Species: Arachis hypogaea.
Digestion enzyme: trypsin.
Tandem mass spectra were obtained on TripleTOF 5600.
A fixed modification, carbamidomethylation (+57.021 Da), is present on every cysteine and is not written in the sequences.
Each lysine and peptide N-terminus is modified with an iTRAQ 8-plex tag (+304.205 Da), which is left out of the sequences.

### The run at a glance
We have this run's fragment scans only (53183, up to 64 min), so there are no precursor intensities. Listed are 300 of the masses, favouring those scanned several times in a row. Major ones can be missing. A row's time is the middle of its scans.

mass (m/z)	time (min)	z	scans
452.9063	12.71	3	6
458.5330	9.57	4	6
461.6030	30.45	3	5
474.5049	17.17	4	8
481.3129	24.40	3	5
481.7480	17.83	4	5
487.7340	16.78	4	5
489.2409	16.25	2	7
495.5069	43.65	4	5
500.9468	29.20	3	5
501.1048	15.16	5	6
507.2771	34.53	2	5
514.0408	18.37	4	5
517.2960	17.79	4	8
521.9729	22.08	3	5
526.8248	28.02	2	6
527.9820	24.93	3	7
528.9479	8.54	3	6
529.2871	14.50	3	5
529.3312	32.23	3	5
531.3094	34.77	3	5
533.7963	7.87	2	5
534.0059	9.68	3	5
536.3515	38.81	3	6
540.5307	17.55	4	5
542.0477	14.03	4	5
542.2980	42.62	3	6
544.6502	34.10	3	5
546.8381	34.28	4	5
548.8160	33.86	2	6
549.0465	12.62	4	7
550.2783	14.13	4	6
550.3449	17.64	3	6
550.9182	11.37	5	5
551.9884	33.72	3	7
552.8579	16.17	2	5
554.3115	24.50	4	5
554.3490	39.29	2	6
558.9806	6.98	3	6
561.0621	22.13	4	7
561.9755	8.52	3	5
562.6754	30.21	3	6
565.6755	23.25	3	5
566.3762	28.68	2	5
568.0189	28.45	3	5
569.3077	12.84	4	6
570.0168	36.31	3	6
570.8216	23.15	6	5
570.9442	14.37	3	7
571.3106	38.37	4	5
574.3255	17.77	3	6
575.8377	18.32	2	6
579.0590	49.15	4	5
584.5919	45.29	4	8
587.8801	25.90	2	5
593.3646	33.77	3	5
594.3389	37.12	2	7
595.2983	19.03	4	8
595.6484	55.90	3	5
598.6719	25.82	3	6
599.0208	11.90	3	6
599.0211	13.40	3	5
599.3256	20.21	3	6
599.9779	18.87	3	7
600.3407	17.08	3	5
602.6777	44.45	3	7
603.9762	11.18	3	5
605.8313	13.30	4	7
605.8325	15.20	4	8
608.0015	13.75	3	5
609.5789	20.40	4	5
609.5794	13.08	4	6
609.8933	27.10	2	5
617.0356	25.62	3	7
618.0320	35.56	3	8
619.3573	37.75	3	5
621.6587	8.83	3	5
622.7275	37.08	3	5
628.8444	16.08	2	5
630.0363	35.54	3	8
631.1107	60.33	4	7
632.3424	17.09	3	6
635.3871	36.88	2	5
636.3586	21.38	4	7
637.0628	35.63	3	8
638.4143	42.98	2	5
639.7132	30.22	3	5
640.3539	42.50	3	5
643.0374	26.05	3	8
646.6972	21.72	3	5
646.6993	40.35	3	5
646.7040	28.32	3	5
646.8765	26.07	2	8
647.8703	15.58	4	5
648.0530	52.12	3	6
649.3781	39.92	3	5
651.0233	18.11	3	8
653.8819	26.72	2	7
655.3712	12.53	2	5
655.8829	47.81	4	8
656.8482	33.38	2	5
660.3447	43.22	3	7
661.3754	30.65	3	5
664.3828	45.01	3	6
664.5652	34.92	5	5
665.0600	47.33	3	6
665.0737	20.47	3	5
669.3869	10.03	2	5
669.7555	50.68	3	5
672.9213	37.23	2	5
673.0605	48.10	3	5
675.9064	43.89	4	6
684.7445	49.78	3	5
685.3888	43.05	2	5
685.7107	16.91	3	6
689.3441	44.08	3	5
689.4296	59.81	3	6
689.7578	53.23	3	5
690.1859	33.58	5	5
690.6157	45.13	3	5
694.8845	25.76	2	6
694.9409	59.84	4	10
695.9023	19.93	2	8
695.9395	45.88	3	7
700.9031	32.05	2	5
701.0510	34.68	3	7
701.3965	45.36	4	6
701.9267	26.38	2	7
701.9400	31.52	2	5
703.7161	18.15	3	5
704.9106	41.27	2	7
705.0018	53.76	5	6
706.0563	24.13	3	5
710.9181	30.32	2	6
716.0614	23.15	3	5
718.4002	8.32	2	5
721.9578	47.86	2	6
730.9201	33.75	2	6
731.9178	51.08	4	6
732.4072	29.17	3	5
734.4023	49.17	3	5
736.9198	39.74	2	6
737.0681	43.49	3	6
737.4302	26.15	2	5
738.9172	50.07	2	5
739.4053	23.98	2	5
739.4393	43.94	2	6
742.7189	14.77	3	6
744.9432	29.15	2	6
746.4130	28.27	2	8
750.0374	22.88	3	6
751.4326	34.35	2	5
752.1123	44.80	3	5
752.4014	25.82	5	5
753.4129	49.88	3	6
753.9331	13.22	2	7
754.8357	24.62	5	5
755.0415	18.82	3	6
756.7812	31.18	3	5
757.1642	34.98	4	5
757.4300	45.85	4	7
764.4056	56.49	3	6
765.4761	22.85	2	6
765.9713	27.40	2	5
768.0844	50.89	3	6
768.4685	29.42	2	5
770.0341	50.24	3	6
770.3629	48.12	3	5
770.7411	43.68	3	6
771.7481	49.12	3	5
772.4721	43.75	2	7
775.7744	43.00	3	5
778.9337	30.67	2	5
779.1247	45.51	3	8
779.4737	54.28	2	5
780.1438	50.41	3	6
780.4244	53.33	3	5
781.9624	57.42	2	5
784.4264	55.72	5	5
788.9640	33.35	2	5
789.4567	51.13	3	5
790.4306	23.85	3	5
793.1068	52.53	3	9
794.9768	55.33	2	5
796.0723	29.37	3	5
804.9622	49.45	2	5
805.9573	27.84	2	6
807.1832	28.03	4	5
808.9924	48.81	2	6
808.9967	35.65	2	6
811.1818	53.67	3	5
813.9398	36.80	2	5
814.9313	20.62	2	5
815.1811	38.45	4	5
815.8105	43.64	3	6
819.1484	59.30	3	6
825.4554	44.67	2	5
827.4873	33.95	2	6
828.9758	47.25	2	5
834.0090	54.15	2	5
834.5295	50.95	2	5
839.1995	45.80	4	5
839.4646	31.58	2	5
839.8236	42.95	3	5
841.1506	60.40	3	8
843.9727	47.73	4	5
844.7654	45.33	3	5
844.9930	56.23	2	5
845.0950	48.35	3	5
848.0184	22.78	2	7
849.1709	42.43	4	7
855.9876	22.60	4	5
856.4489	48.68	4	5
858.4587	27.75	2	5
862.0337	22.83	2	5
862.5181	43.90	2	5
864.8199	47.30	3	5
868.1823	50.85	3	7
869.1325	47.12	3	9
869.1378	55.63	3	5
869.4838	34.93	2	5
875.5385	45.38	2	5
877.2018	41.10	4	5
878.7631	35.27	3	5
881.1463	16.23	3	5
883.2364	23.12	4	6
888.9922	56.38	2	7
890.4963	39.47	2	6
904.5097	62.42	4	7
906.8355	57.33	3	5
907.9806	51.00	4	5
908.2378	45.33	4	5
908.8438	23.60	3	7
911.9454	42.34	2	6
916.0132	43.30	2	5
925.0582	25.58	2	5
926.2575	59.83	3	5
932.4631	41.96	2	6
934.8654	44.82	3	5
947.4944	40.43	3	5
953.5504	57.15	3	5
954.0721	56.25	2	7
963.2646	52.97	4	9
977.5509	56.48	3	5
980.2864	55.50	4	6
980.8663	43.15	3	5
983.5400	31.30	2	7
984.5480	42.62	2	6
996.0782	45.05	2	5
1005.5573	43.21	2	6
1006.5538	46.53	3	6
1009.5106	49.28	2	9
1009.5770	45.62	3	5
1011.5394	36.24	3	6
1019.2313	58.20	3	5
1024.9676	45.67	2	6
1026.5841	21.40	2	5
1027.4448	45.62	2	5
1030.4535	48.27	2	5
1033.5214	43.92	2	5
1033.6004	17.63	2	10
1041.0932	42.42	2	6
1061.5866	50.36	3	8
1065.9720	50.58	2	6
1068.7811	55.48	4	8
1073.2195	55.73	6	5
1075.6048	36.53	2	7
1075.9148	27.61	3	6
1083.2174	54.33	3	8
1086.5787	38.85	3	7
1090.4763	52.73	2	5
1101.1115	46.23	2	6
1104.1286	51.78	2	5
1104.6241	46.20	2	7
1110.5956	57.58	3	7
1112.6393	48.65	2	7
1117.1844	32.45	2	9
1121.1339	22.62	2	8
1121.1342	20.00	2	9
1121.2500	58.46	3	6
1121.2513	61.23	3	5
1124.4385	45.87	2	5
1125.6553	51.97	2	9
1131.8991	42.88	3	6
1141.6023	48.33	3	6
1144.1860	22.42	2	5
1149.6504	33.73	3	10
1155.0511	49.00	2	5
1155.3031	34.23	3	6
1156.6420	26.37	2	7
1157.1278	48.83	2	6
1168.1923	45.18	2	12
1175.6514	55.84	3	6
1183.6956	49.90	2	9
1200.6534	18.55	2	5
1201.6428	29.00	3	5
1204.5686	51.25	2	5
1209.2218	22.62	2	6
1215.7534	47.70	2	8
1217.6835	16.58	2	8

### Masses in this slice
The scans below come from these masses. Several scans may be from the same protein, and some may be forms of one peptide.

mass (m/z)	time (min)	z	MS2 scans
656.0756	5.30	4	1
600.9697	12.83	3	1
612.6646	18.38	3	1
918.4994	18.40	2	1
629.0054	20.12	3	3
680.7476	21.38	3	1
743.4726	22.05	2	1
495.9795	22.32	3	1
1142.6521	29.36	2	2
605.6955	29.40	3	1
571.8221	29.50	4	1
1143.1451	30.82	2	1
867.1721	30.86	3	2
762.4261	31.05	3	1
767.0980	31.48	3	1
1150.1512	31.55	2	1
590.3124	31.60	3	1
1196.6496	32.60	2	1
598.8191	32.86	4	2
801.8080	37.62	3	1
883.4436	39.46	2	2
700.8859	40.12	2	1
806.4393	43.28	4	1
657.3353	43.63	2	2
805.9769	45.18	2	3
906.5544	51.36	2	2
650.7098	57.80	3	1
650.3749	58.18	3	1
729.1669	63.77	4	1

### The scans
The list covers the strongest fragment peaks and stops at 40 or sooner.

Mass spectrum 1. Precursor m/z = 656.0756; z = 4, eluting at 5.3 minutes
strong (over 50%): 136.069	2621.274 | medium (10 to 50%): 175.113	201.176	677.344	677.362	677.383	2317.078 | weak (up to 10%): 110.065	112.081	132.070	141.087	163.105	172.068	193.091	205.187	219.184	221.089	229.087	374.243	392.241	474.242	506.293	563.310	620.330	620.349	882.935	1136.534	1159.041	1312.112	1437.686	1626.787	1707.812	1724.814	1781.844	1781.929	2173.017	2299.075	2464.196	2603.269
Suggested sequence: GSNGTPENRIGM(+15.99)HDSRNSSER
How sure: 60%
Protein: UPF3 domain-containing protein (Ahy_A04g021382, A0A445DK33), if the peptide is right
Annotation: 563.310 b3 | 620.330 b4 | 677.344 b16³⁺ | 2173.017 y19

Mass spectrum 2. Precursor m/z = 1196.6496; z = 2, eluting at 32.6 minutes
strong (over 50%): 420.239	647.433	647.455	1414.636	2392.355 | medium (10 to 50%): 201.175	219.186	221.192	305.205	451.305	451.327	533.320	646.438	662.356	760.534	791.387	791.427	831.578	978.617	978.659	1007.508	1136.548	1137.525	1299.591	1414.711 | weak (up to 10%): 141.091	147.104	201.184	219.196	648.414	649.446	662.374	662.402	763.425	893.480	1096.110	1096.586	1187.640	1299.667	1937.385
Suggested sequence: DIEETDEYDFAIPVK
How sure: 99%
Protein: Proton pump-interactor (Ahy_B08g092608, A0A444Y454)
Annotation: 420.239 b1 | 451.327 y1 | 533.320 b2 | 647.433 y3 | 662.374 b3 | 760.534 y4 | 791.427 b4 | 831.578 y5 | 978.617 y6 | 1007.508 b6 | 1136.548 b7 | 1187.640 precursor-H2O²⁺ | 1299.591 b8 | 1414.636 b9

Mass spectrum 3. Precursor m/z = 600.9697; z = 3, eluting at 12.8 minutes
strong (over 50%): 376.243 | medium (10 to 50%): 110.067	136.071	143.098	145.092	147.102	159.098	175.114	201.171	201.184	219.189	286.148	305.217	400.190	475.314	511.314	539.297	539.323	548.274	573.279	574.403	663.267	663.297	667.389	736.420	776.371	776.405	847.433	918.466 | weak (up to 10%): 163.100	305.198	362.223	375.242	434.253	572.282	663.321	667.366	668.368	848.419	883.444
Suggested sequence: AYQSEAAIDMNQR
How sure: 99%
Protein: WD and tetratricopeptide repeats protein 1 (Ahy_A08g038501, A0A445BTX9)
Annotation: 286.148 y2-NH3 | 376.243 b1 | 400.190 y3-NH3 | 511.314 a2 | 539.323 b2 | 663.297 y5 | 667.366 b3 | 776.371 y6 | 883.444 b5

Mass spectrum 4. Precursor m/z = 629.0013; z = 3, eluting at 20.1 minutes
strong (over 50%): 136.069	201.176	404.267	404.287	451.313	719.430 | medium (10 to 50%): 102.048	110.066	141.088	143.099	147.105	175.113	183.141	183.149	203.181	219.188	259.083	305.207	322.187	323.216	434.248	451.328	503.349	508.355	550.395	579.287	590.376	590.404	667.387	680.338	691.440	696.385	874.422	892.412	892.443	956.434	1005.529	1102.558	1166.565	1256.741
Suggested sequence: VVSEPIEM(+15.99)TQEFR
How sure: 99%
Protein: NADH dehydrogenase [ubiquinone] iron-sulfur protein 3 (nad9, A0A8F3BV91)
Annotation: 322.187 y2 | 404.287 b1 | 503.349 b2 | 579.287 y4 | 590.376 b3 | 680.338 y5 | 719.430 b4 | 892.412 y7-CH4SO | 1102.558 y9-CH4SO | 1166.565 y9

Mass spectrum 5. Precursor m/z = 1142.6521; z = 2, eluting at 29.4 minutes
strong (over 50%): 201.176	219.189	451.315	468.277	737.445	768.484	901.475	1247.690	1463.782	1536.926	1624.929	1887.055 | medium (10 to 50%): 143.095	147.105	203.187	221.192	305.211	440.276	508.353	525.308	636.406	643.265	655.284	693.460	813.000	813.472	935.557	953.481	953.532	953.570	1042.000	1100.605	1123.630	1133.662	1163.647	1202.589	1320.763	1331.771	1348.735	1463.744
Suggested sequence: YGPTTEPLAIEDEIK
How sure: 90%
Protein: Glutathione peroxidase (Ahy_B06g080065, A0A444YH15)
Annotation: 305.211 intact tag | 440.276 a1 | 451.315 y1 | 468.277 b1 | 953.481 b6 | 1163.647 b8 | 1331.771 y9

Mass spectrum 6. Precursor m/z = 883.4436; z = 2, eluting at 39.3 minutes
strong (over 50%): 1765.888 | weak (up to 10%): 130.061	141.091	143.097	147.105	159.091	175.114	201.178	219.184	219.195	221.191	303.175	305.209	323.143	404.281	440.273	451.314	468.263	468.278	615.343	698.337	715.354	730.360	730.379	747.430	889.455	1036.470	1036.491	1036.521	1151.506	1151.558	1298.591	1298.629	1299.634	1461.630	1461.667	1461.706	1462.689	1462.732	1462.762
Suggested sequence: YFDFSSPWEQR
How sure: 99%
Protein: NADH dehydrogenase [ubiquinone] iron-sulfur protein 3 (nad9, A0A8F3BV91)
Annotation: 159.091 immonium W | 303.175 y2 | 440.273 a1 | 468.278 b1 | 615.343 b2 | 698.337 y5-NH3 | 715.354 y5 | 730.379 b3 | 1036.491 y8 | 1151.506 y9 | 1298.591 y10

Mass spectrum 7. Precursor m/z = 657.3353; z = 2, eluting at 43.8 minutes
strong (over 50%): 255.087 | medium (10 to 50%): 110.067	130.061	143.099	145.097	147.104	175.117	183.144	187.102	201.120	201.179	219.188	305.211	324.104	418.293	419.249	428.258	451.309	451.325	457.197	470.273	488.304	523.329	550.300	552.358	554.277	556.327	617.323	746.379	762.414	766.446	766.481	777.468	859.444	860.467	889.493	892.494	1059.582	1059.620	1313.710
Suggested sequence: none found

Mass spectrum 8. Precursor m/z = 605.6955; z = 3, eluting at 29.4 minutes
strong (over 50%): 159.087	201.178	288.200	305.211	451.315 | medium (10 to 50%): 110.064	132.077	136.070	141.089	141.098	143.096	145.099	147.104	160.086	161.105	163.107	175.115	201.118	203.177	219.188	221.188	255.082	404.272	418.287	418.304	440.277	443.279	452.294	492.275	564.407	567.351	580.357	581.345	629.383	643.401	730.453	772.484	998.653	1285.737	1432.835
Suggested sequence: ITPNQNIILTDIR
How sure: 90%
Protein: Sulfite reductase [ferredoxin], chloroplastic (Ahy_B03g067018, A0A445A5G2)
Annotation: 288.200 y2 | 305.211 intact tag | 418.304 b1 | 730.453 b4

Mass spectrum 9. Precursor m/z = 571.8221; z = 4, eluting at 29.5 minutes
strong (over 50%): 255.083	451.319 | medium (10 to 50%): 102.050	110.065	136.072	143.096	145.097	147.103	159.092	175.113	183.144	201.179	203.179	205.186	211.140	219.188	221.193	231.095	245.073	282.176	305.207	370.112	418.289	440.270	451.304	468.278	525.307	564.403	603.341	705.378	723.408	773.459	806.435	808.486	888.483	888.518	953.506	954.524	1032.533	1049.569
Suggested sequence: YGPTTEPLAIEDEIK
How sure: 99%
Protein: Glutathione peroxidase (Ahy_B06g080065, A0A444YH15)
Annotation: 451.319 y1 | 468.278 b1 | 525.307 b2 | 564.403 y2 | 705.378 b4-H2O | 723.408 b4 | 806.435 b5-H2O | 808.486 y4 | 953.506 b6 | 1032.533 b7-H2O

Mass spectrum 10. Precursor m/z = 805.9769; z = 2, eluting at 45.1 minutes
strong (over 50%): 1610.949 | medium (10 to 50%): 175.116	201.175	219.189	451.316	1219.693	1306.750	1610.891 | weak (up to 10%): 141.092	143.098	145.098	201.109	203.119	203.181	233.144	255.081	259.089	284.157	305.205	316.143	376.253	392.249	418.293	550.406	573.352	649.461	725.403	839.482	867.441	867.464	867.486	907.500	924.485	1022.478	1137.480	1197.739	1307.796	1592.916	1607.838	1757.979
Suggested sequence: SWFLSLPTSIR
How sure: 90%
Protein: AB hydrolase-1 domain-containing protein (Ahy_A06g027397, A0A445CNK0)
Annotation: 175.116 y1 | 392.249 b1 | 725.403 b3 | 907.500 b5-H2O | 1219.693 y10

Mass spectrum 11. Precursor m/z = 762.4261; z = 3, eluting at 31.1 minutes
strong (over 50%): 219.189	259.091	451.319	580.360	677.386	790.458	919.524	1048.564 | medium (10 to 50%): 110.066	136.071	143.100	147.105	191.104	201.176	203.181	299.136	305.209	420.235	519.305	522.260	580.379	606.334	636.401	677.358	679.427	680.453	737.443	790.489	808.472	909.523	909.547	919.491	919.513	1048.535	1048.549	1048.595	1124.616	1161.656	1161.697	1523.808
Suggested sequence: DVSAIEELSQTEVEK
How sure: 99%
Protein: a variant or close relative of Proton pump-interactor (Ahy_B08g092608, A0A444Y454)
Annotation: 420.235 b1 | 451.319 y1 | 519.305 b2 | 580.360 y2 | 606.334 b3 | 677.386 b4 | 679.427 y3 | 790.458 b5 | 808.472 y4 | 909.523 y5 | 919.513 b6 | 1048.549 b7 | 1124.616 y7

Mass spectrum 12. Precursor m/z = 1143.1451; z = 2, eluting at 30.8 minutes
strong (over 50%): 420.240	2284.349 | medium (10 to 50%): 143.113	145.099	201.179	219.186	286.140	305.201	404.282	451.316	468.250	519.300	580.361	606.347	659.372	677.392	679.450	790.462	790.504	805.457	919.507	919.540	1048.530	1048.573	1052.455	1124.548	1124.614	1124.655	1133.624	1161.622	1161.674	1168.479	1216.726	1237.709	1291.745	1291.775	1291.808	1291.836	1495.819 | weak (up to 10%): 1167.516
The same neutral mass as scan 11, in a different charge state and at about the same time. The peaks in common include that scan's b2, b3, b5, b6, b7, y1, y2 and y7.
Suggested sequence: DVSAIEELSQTEVEK
How sure: 99%
Protein: a variant or close relative of Proton pump-interactor (Ahy_B08g092608, A0A444Y454)
Annotation: 420.240 b1 | 451.316 y1 | 519.300 b2 | 580.361 y2 | 606.347 b3 | 659.372 b4-H2O | 790.462 b5 | 919.507 b6 | 1048.530 b7 | 1124.614 y7 | 1161.622 b8 | 1237.709 y8

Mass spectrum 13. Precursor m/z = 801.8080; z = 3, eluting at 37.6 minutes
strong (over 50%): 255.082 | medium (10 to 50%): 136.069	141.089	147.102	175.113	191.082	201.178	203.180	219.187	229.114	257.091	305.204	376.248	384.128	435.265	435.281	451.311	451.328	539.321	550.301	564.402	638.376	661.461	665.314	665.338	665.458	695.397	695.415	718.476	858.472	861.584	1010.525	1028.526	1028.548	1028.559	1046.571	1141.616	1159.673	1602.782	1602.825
Suggested sequence: AYVGYTSLVAVEGAGPLK
How sure: 99%
Protein: Agenet domain-containing protein (Ahy_B05g078990, A0A444Z8R7)
Annotation: 376.248 b1 | 451.311 y1 | 539.321 b2 | 564.402 y2 | 638.376 b3 | 661.461 y3 | 695.397 b4 | 718.476 y4 | 858.472 b5 | 1028.526 b7-H2O | 1141.616 b8-H2O

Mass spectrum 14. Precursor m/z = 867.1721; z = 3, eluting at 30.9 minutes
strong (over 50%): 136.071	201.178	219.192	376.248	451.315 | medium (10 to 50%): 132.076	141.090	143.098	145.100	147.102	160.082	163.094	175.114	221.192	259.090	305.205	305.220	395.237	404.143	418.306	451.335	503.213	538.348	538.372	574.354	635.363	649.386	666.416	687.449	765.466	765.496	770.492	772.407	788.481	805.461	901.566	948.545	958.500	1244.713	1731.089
Suggested sequence: APTLTIASNAGFDGTLVQSK
How sure: 90%
Protein: Chaperonin CPN60-like 2 (Ahy_B09g095227, A0A444XD96)
Annotation: 376.248 b1 | 451.315 y1 | 538.348 y2 | 574.354 b3 | 649.386 y3-NH3 | 666.416 y3 | 765.466 y4 | 788.481 b5 | 901.566 b6 | 1244.713 b10

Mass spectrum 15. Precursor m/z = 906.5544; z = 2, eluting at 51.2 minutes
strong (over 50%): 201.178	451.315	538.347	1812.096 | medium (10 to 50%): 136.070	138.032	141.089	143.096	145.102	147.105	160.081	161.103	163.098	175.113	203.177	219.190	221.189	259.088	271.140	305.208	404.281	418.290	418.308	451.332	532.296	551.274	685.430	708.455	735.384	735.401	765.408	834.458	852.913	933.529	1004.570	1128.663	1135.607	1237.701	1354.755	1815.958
Suggested sequence: ISDDVVAMLLK
How sure: 99%
Protein: V-type proton ATPase subunit G (Ahy_A02g005487, A0A445E6W3)
Annotation: 418.290 b1 | 451.315 y1 | 735.384 b4 | 834.458 b5 | 933.529 b6 | 1004.570 b7 | 1135.607 b8 | 1812.096 precursor

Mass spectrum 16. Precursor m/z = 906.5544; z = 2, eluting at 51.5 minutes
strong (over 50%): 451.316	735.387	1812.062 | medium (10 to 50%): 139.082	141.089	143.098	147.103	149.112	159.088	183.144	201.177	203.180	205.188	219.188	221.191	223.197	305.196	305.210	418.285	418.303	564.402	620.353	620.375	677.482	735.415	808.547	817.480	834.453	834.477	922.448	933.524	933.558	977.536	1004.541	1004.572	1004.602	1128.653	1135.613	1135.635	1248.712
The same precursor as scan 15 and at about the same time. The peaks in common include scan 15's b4, b5, b6, b8 and y1.
Suggested sequence: ISDDVVAMLLK
How sure: 99%
Protein: V-type proton ATPase subunit G (Ahy_A02g005487, A0A445E6W3)
Annotation: 418.303 b1 | 451.316 y1 | 564.402 y2 | 620.353 b3 | 677.482 y3 | 735.387 b4 | 834.453 b5 | 933.524 b6 | 1004.541 b7 | 1135.613 b8

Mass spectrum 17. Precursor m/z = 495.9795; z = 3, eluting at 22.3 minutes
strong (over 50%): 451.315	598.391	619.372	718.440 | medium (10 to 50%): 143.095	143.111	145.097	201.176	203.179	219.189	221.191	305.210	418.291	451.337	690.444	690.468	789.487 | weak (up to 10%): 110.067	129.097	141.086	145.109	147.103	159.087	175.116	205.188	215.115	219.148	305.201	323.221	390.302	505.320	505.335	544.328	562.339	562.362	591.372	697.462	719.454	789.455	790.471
Suggested sequence: LSGGVAVFK
How sure: 99%
Protein: Chaperonin CPN60-like 2 (Ahy_B09g095227, A0A444XD96)
Annotation: 390.302 a1 | 418.291 b1 | 451.315 y1 | 505.335 b2 | 598.391 y2 | 619.372 b4 | 690.444 a5 | 697.462 y3 | 718.440 b5 | 789.487 b6

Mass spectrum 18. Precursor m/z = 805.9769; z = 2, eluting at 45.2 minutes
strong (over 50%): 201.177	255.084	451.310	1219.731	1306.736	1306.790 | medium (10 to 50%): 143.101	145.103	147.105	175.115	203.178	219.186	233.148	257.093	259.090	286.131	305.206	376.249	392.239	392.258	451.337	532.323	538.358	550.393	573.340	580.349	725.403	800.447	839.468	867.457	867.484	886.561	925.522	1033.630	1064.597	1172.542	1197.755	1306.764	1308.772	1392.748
The same precursor as scan 10 and at about the same time. Shared peaks include scan 10's b1, b3 and y1.
Suggested sequence: SWFLSLPTSIR
How sure: 90%
Protein: AB hydrolase-1 domain-containing protein (Ahy_A06g027397, A0A445CNK0)
Annotation: 175.115 y1 | 392.239 b1 | 573.340 y5 | 725.403 b3 | 925.522 b5 | 1033.630 y9

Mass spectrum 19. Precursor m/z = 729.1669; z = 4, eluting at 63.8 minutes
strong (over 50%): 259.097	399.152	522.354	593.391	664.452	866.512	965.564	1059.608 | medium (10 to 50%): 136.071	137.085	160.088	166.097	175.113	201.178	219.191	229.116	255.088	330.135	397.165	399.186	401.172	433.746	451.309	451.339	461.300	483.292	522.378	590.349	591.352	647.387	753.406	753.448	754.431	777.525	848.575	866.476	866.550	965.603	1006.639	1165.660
Suggested sequence: GVEYLVEASAAEAEAISAALAAAK
How sure: 90%
Protein: Serine/threonine-protein phosphatase (Ahy_B08g093826, A0A444Y729)
Annotation: 461.300 b2 | 522.354 y2 | 590.349 b3 | 593.391 y3 | 753.406 b4 | 777.525 y5 | 866.476 b5 | 965.564 b6 | 1006.639 y8 | 1165.660 b8

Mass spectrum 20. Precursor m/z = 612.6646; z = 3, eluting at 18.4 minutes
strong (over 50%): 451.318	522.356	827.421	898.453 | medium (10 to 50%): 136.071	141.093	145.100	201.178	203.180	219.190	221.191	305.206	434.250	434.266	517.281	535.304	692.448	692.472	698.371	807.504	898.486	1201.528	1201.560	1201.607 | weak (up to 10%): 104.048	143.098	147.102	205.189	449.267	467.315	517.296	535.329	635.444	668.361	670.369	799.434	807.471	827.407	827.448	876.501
Suggested sequence: ETYEAMDGLAK
How sure: 99%
Protein: Sulfite reductase [ferredoxin], chloroplastic (Ahy_B03g067018, A0A445A5G2)
Annotation: 434.250 b1 | 451.318 y1 | 517.296 b2-H2O | 522.356 y2 | 535.304 b2 | 635.444 y3 | 670.369 a3 | 692.472 y4 | 698.371 b3 | 827.407 b4 | 898.453 b5 | 1201.528 b8

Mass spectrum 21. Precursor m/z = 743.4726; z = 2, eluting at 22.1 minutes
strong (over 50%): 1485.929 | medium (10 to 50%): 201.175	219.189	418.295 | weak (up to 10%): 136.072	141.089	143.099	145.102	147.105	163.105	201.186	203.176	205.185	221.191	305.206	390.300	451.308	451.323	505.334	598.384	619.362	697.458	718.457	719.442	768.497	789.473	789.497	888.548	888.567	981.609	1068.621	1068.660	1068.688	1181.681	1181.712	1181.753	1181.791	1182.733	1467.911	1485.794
Same neutral mass as scan 17, in a different charge state and at about the same time. Shared peaks include that scan's b1, b2, b4, b6, y1, y2 and y3.
Suggested sequence: LSGGVAVFK
How sure: 99%
Protein: Chaperonin CPN60-like 2 (Ahy_B09g095227, A0A444XD96)
Annotation: 390.300 a1 | 418.295 b1 | 451.323 y1 | 505.334 b2 | 598.384 y2 | 619.362 b4 | 697.458 y3 | 768.497 y4 | 789.473 b6 | 888.548 b7 | 981.609 y7 | 1068.621 y8 | 1485.929 precursor

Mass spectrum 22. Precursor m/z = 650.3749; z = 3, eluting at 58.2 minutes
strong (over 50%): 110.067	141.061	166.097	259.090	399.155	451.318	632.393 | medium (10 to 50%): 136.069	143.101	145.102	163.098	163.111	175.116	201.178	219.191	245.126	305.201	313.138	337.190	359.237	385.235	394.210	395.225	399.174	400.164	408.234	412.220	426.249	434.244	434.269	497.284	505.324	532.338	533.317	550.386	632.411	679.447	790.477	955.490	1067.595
Suggested sequence: EVVHLIMTTFDAIR
How sure: 90%
Protein: Histone-lysine N-methyltransferase (Ahy_A10g047058, A0A445B1D4)
Annotation: 175.116 y1 | 359.237 y3 | 385.235 b4²⁺ | 412.220 y7²⁺ | 505.324 a2 | 533.317 b2 | 632.393 b3

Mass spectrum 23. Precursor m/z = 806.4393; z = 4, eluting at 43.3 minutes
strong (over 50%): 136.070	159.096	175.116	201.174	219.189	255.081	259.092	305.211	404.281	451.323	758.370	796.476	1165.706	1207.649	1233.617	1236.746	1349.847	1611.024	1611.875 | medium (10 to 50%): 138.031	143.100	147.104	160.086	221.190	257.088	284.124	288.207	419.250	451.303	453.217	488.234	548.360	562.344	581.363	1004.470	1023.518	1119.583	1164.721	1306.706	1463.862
Suggested sequence: KDEIAALGGQAATGVNNVFSAFYDR
How sure: 90%
Protein: a variant or close relative of Matrin-type domain-containing protein (Ahy_A07g034067, A0A445CB76)
Annotation: 175.116 y1 | 305.211 intact tag | 453.217 y3 | 796.476 b10²⁺ | 1004.470 y8 | 1165.706 b5 | 1236.746 b6 | 1349.847 b7 | 1463.862 b9

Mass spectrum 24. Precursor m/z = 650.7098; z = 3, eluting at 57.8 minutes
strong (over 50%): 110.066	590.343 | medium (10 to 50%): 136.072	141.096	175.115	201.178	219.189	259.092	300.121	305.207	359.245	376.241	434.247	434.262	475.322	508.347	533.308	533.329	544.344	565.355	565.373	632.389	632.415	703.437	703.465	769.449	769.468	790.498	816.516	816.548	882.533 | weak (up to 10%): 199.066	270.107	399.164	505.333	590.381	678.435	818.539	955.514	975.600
Suggested sequence: EVVHLIMTTFDAIR picked at isotope +1
How sure: 65%
Protein: Histone-lysine N-methyltransferase (Ahy_A10g047058, A0A445B1D4), if the peptide is right
Annotation: 359.245 y3 | 434.262 b1 | 505.333 a2 | 533.329 b2 | 632.389 b3 | 769.449 b4 | 882.533 b5

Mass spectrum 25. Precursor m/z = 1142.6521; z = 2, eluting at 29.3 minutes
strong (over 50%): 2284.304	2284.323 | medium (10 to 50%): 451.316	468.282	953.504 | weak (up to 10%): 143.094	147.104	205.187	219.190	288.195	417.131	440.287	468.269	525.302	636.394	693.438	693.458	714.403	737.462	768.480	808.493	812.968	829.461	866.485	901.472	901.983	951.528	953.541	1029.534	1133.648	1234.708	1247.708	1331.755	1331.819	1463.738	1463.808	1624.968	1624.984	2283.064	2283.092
Same precursor as scan 5 and at about the same time. Recurring here: scan 5's b1, y1 and y9.
Suggested sequence: YGPTTEPLAIEDEIK
How sure: 90%
Protein: Glutathione peroxidase (Ahy_B06g080065, A0A444YH15)
Annotation: 440.287 a1 | 451.316 y1 | 468.282 b1 | 525.302 b2 | 693.438 y3 | 953.504 b6 | 1234.708 y8 | 1331.755 y9

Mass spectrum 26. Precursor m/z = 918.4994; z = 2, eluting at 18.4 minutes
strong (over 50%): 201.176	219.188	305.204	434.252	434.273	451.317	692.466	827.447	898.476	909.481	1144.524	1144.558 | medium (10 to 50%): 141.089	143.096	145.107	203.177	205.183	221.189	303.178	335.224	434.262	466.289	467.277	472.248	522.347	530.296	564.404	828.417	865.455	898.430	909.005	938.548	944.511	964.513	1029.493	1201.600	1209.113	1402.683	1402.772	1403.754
The same neutral mass as scan 20, in a different charge state and at about the same time. Shared peaks include scan 20's b1, y1, y2 and y4.
Suggested sequence: ETYEAMDGLAK
How sure: 99%
Protein: Sulfite reductase [ferredoxin], chloroplastic (Ahy_B03g067018, A0A445A5G2)
Annotation: 434.252 b1 | 451.317 y1 | 522.347 y2 | 692.466 y4 | 898.430 b5 | 909.481 precursor-H2O²⁺ | 1029.493 b6 | 1144.524 b7

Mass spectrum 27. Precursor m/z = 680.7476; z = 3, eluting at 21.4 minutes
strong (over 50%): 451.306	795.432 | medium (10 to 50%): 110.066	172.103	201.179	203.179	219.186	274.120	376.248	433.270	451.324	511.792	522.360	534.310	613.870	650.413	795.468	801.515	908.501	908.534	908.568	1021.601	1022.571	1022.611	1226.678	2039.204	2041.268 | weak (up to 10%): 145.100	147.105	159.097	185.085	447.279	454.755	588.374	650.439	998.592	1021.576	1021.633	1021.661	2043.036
Suggested sequence: QIITTHIDILHK
How sure: 90%
Protein: Uncharacterized protein (Ahy_B06g079784, A0A444YG83)
Annotation: 433.270 b1 | 588.374 y2 | 795.468 b11²⁺ | 998.592 b6
Probably co-isolated: AASFNIIPSSTGAAK (3+), giving 650.413 y4 | 795.432 b5 | 1021.601 b7 | 1022.571 y8

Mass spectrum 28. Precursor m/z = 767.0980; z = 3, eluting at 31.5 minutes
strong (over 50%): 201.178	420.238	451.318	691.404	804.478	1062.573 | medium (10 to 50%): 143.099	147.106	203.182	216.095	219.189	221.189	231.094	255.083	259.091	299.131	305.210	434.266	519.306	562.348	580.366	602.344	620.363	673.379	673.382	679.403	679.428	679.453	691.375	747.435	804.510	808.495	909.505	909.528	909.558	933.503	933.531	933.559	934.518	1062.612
Suggested sequence: DVTAIEELSQTEVEK
How sure: 99%
Protein: Proton pump-interactor (Ahy_B08g092608, A0A444Y454)
Annotation: 420.238 b1 | 451.318 y1 | 519.306 b2 | 562.348 y2-H2O | 580.366 y2 | 602.344 b3-H2O | 620.363 b3 | 673.382 b4-H2O | 679.428 y3 | 691.404 b4 | 804.478 b5 | 909.528 y5 | 933.531 b6 | 1062.573 b7

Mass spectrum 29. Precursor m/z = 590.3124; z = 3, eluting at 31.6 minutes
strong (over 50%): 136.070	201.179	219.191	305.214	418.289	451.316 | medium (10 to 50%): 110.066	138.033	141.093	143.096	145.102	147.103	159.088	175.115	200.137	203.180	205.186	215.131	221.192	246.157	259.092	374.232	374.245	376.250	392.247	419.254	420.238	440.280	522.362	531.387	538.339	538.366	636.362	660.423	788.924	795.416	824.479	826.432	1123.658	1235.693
Suggested sequence: LIEIYEDNDNAR
How sure: 90%
Protein: Matrin-type domain-containing protein (Ahy_A07g034067, A0A445CB76)
Annotation: 246.157 y2 | 305.214 intact tag | 418.289 b1 | 531.387 b2 | 660.423 b3

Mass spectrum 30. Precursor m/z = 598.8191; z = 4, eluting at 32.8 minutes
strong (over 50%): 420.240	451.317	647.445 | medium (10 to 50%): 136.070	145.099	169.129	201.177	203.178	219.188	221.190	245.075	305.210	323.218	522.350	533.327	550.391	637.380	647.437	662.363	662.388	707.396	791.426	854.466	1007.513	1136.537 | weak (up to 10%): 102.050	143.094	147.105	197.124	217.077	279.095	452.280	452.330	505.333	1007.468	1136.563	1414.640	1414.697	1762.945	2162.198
The same neutral mass as scan 2, in a different charge state and at about the same time. Shared peaks include that scan's b1, b2, b3, b7, b9, y1 and y3.
Suggested sequence: DIEETDEYDFAIPVK
How sure: 99%
Protein: Proton pump-interactor (Ahy_B08g092608, A0A444Y454)
Annotation: 245.075 int(DE) | 420.240 b1 | 451.317 y1 | 505.333 a2 | 533.327 b2 | 550.391 y2 | 647.437 y3 | 662.363 b3 | 1007.468 b6 | 1136.537 b7 | 1414.640 b9

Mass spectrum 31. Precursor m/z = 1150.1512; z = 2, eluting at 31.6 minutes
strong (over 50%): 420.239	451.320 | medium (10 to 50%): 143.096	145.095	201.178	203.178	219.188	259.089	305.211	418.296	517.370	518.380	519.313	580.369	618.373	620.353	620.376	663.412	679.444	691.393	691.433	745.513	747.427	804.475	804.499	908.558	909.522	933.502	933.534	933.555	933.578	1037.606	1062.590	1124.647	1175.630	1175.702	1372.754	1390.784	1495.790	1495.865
Same neutral mass as scan 28, in a different charge state and at about the same time. The peaks in common include that scan's b2, b3, b4, b5, b6, y1, y2 and y5.
Suggested sequence: DVTAIEELSQTEVEK
How sure: 99%
Protein: Proton pump-interactor (Ahy_B08g092608, A0A444Y454)
Annotation: 305.211 intact tag | 420.239 b1 | 451.320 y1 | 519.313 b2 | 580.369 y2 | 620.353 b3 | 691.393 b4 | 804.475 b5 | 909.522 y5 | 933.534 b6 | 1175.630 b8 | 1495.790 y10

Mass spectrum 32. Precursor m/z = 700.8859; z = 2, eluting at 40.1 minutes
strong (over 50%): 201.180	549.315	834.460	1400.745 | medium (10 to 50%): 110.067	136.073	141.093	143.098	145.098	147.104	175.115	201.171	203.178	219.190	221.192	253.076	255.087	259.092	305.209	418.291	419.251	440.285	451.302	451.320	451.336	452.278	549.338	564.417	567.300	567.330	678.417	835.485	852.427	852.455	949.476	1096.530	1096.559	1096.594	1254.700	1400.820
Suggested sequence: FDGLDFLNR
How sure: 98%
Protein: Uncharacterized protein (Ahy_A10g051179, A0A445BBU7)
Annotation: 175.115 y1 | 305.209 intact tag | 452.278 b1 | 549.315 y4 | 567.300 b2 | 834.460 y7 | 852.427 b5 | 949.476 y8 | 1400.745 precursor

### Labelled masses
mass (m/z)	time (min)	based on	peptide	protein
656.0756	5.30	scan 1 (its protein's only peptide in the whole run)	GSNGTPENRIGM(+15.99)HDSRNSSER (uncertain)	UPF3 domain-containing protein (A0A445DK33), if the peptide is right (rests on one peptide)
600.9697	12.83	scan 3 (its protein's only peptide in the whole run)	AYQSEAAIDMNQR	WD and tetratricopeptide repeats protein 1 (A0A445BTX9) (rests on one peptide)
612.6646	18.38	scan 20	ETYEAMDGLAK	Sulfite reductase [ferredoxin], chloroplastic (A0A445A5G2)
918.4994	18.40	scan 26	ETYEAMDGLAK	Sulfite reductase [ferredoxin], chloroplastic (A0A445A5G2)
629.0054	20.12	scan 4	VVSEPIEM(+15.99)TQEFR	nad9
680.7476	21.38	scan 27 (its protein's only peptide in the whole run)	QIITTHIDILHK	Uncharacterized protein (A0A444YG83) (rests on one peptide)
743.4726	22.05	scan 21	LSGGVAVFK	Chaperonin CPN60-like 2 (A0A444XD96)
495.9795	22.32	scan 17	LSGGVAVFK	Chaperonin CPN60-like 2 (A0A444XD96)
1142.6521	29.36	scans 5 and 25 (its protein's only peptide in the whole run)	YGPTTEPLAIEDEIK	Glutathione peroxidase (A0A444YH15) (rests on one peptide)
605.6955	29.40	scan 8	ITPNQNIILTDIR	Sulfite reductase [ferredoxin], chloroplastic (A0A445A5G2)
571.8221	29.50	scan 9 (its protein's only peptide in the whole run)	YGPTTEPLAIEDEIK	Glutathione peroxidase (A0A444YH15) (rests on one peptide)
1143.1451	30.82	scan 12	DVSAIEELSQTEVEK	a variant or close relative of Proton pump-interactor (A0A444Y454)
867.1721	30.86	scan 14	APTLTIASNAGFDGTLVQSK	Chaperonin CPN60-like 2 (A0A444XD96)
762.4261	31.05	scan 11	DVSAIEELSQTEVEK	a variant or close relative of Proton pump-interactor (A0A444Y454)
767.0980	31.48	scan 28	DVTAIEELSQTEVEK	Proton pump-interactor (A0A444Y454)
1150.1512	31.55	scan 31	DVTAIEELSQTEVEK	Proton pump-interactor (A0A444Y454)
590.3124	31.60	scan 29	LIEIYEDNDNAR	Matrin-type domain-containing protein (A0A445CB76)
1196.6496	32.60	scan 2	DIEETDEYDFAIPVK	Proton pump-interactor (A0A444Y454)
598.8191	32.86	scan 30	DIEETDEYDFAIPVK	Proton pump-interactor (A0A444Y454)
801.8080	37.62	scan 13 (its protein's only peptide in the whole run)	AYVGYTSLVAVEGAGPLK	Agenet domain-containing protein (A0A444Z8R7) (rests on one peptide)
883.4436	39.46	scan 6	YFDFSSPWEQR	nad9
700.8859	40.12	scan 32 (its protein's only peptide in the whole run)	FDGLDFLNR	Uncharacterized protein (A0A445BBU7) (rests on one peptide)
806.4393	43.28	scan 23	KDEIAALGGQAATGVNNVFSAFYDR	a variant or close relative of Matrin-type domain-containing protein (A0A445CB76)
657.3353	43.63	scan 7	unknown	-
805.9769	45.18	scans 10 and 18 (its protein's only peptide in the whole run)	SWFLSLPTSIR	AB hydrolase-1 domain-containing protein (A0A445CNK0) (rests on one peptide)
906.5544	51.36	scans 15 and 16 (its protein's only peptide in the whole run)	ISDDVVAMLLK	V-type proton ATPase subunit G (A0A445E6W3) (rests on one peptide)
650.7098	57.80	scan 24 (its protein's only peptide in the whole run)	EVVHLIMTTFDAIR picked at isotope +1 (uncertain)	Histone-lysine N-methyltransferase (A0A445B1D4), if the peptide is right (rests on one peptide)
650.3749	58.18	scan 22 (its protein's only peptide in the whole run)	EVVHLIMTTFDAIR	Histone-lysine N-methyltransferase (A0A445B1D4) (rests on one peptide)
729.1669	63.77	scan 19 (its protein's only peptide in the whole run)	GVEYLVEASAAEAEAISAALAAAK	Serine/threonine-protein phosphatase (A0A444Y729) (rests on one peptide)

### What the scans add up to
- Scans 2, 11, 12, 28, 30 and 31: 3 peptides of Proton pump-interactor (Ahy_B08g092608, A0A444Y454) or of its close relatives.
- Scans 4 and 6: 2 peptides of NADH dehydrogenase [ubiquinone] iron-sulfur protein 3 (nad9, A0A8F3BV91). These scans cover residues 164-187 of its 190 residues.
- Scans 8, 20 and 26: 2 peptides of Sulfite reductase [ferredoxin], chloroplastic (Ahy_B03g067018, A0A445A5G2). These scans cover residues 454-466 and 651-661 of its 688 residues.
- Scans 14, 17 and 21: 2 peptides of Chaperonin CPN60-like 2 (Ahy_B09g095227, A0A444XD96). These scans cover residues 402-410 and 479-498 of its 574 residues.
- Scans 23 and 29: 2 peptides of Matrin-type domain-containing protein (Ahy_A07g034067, A0A445CB76) or of its close relatives.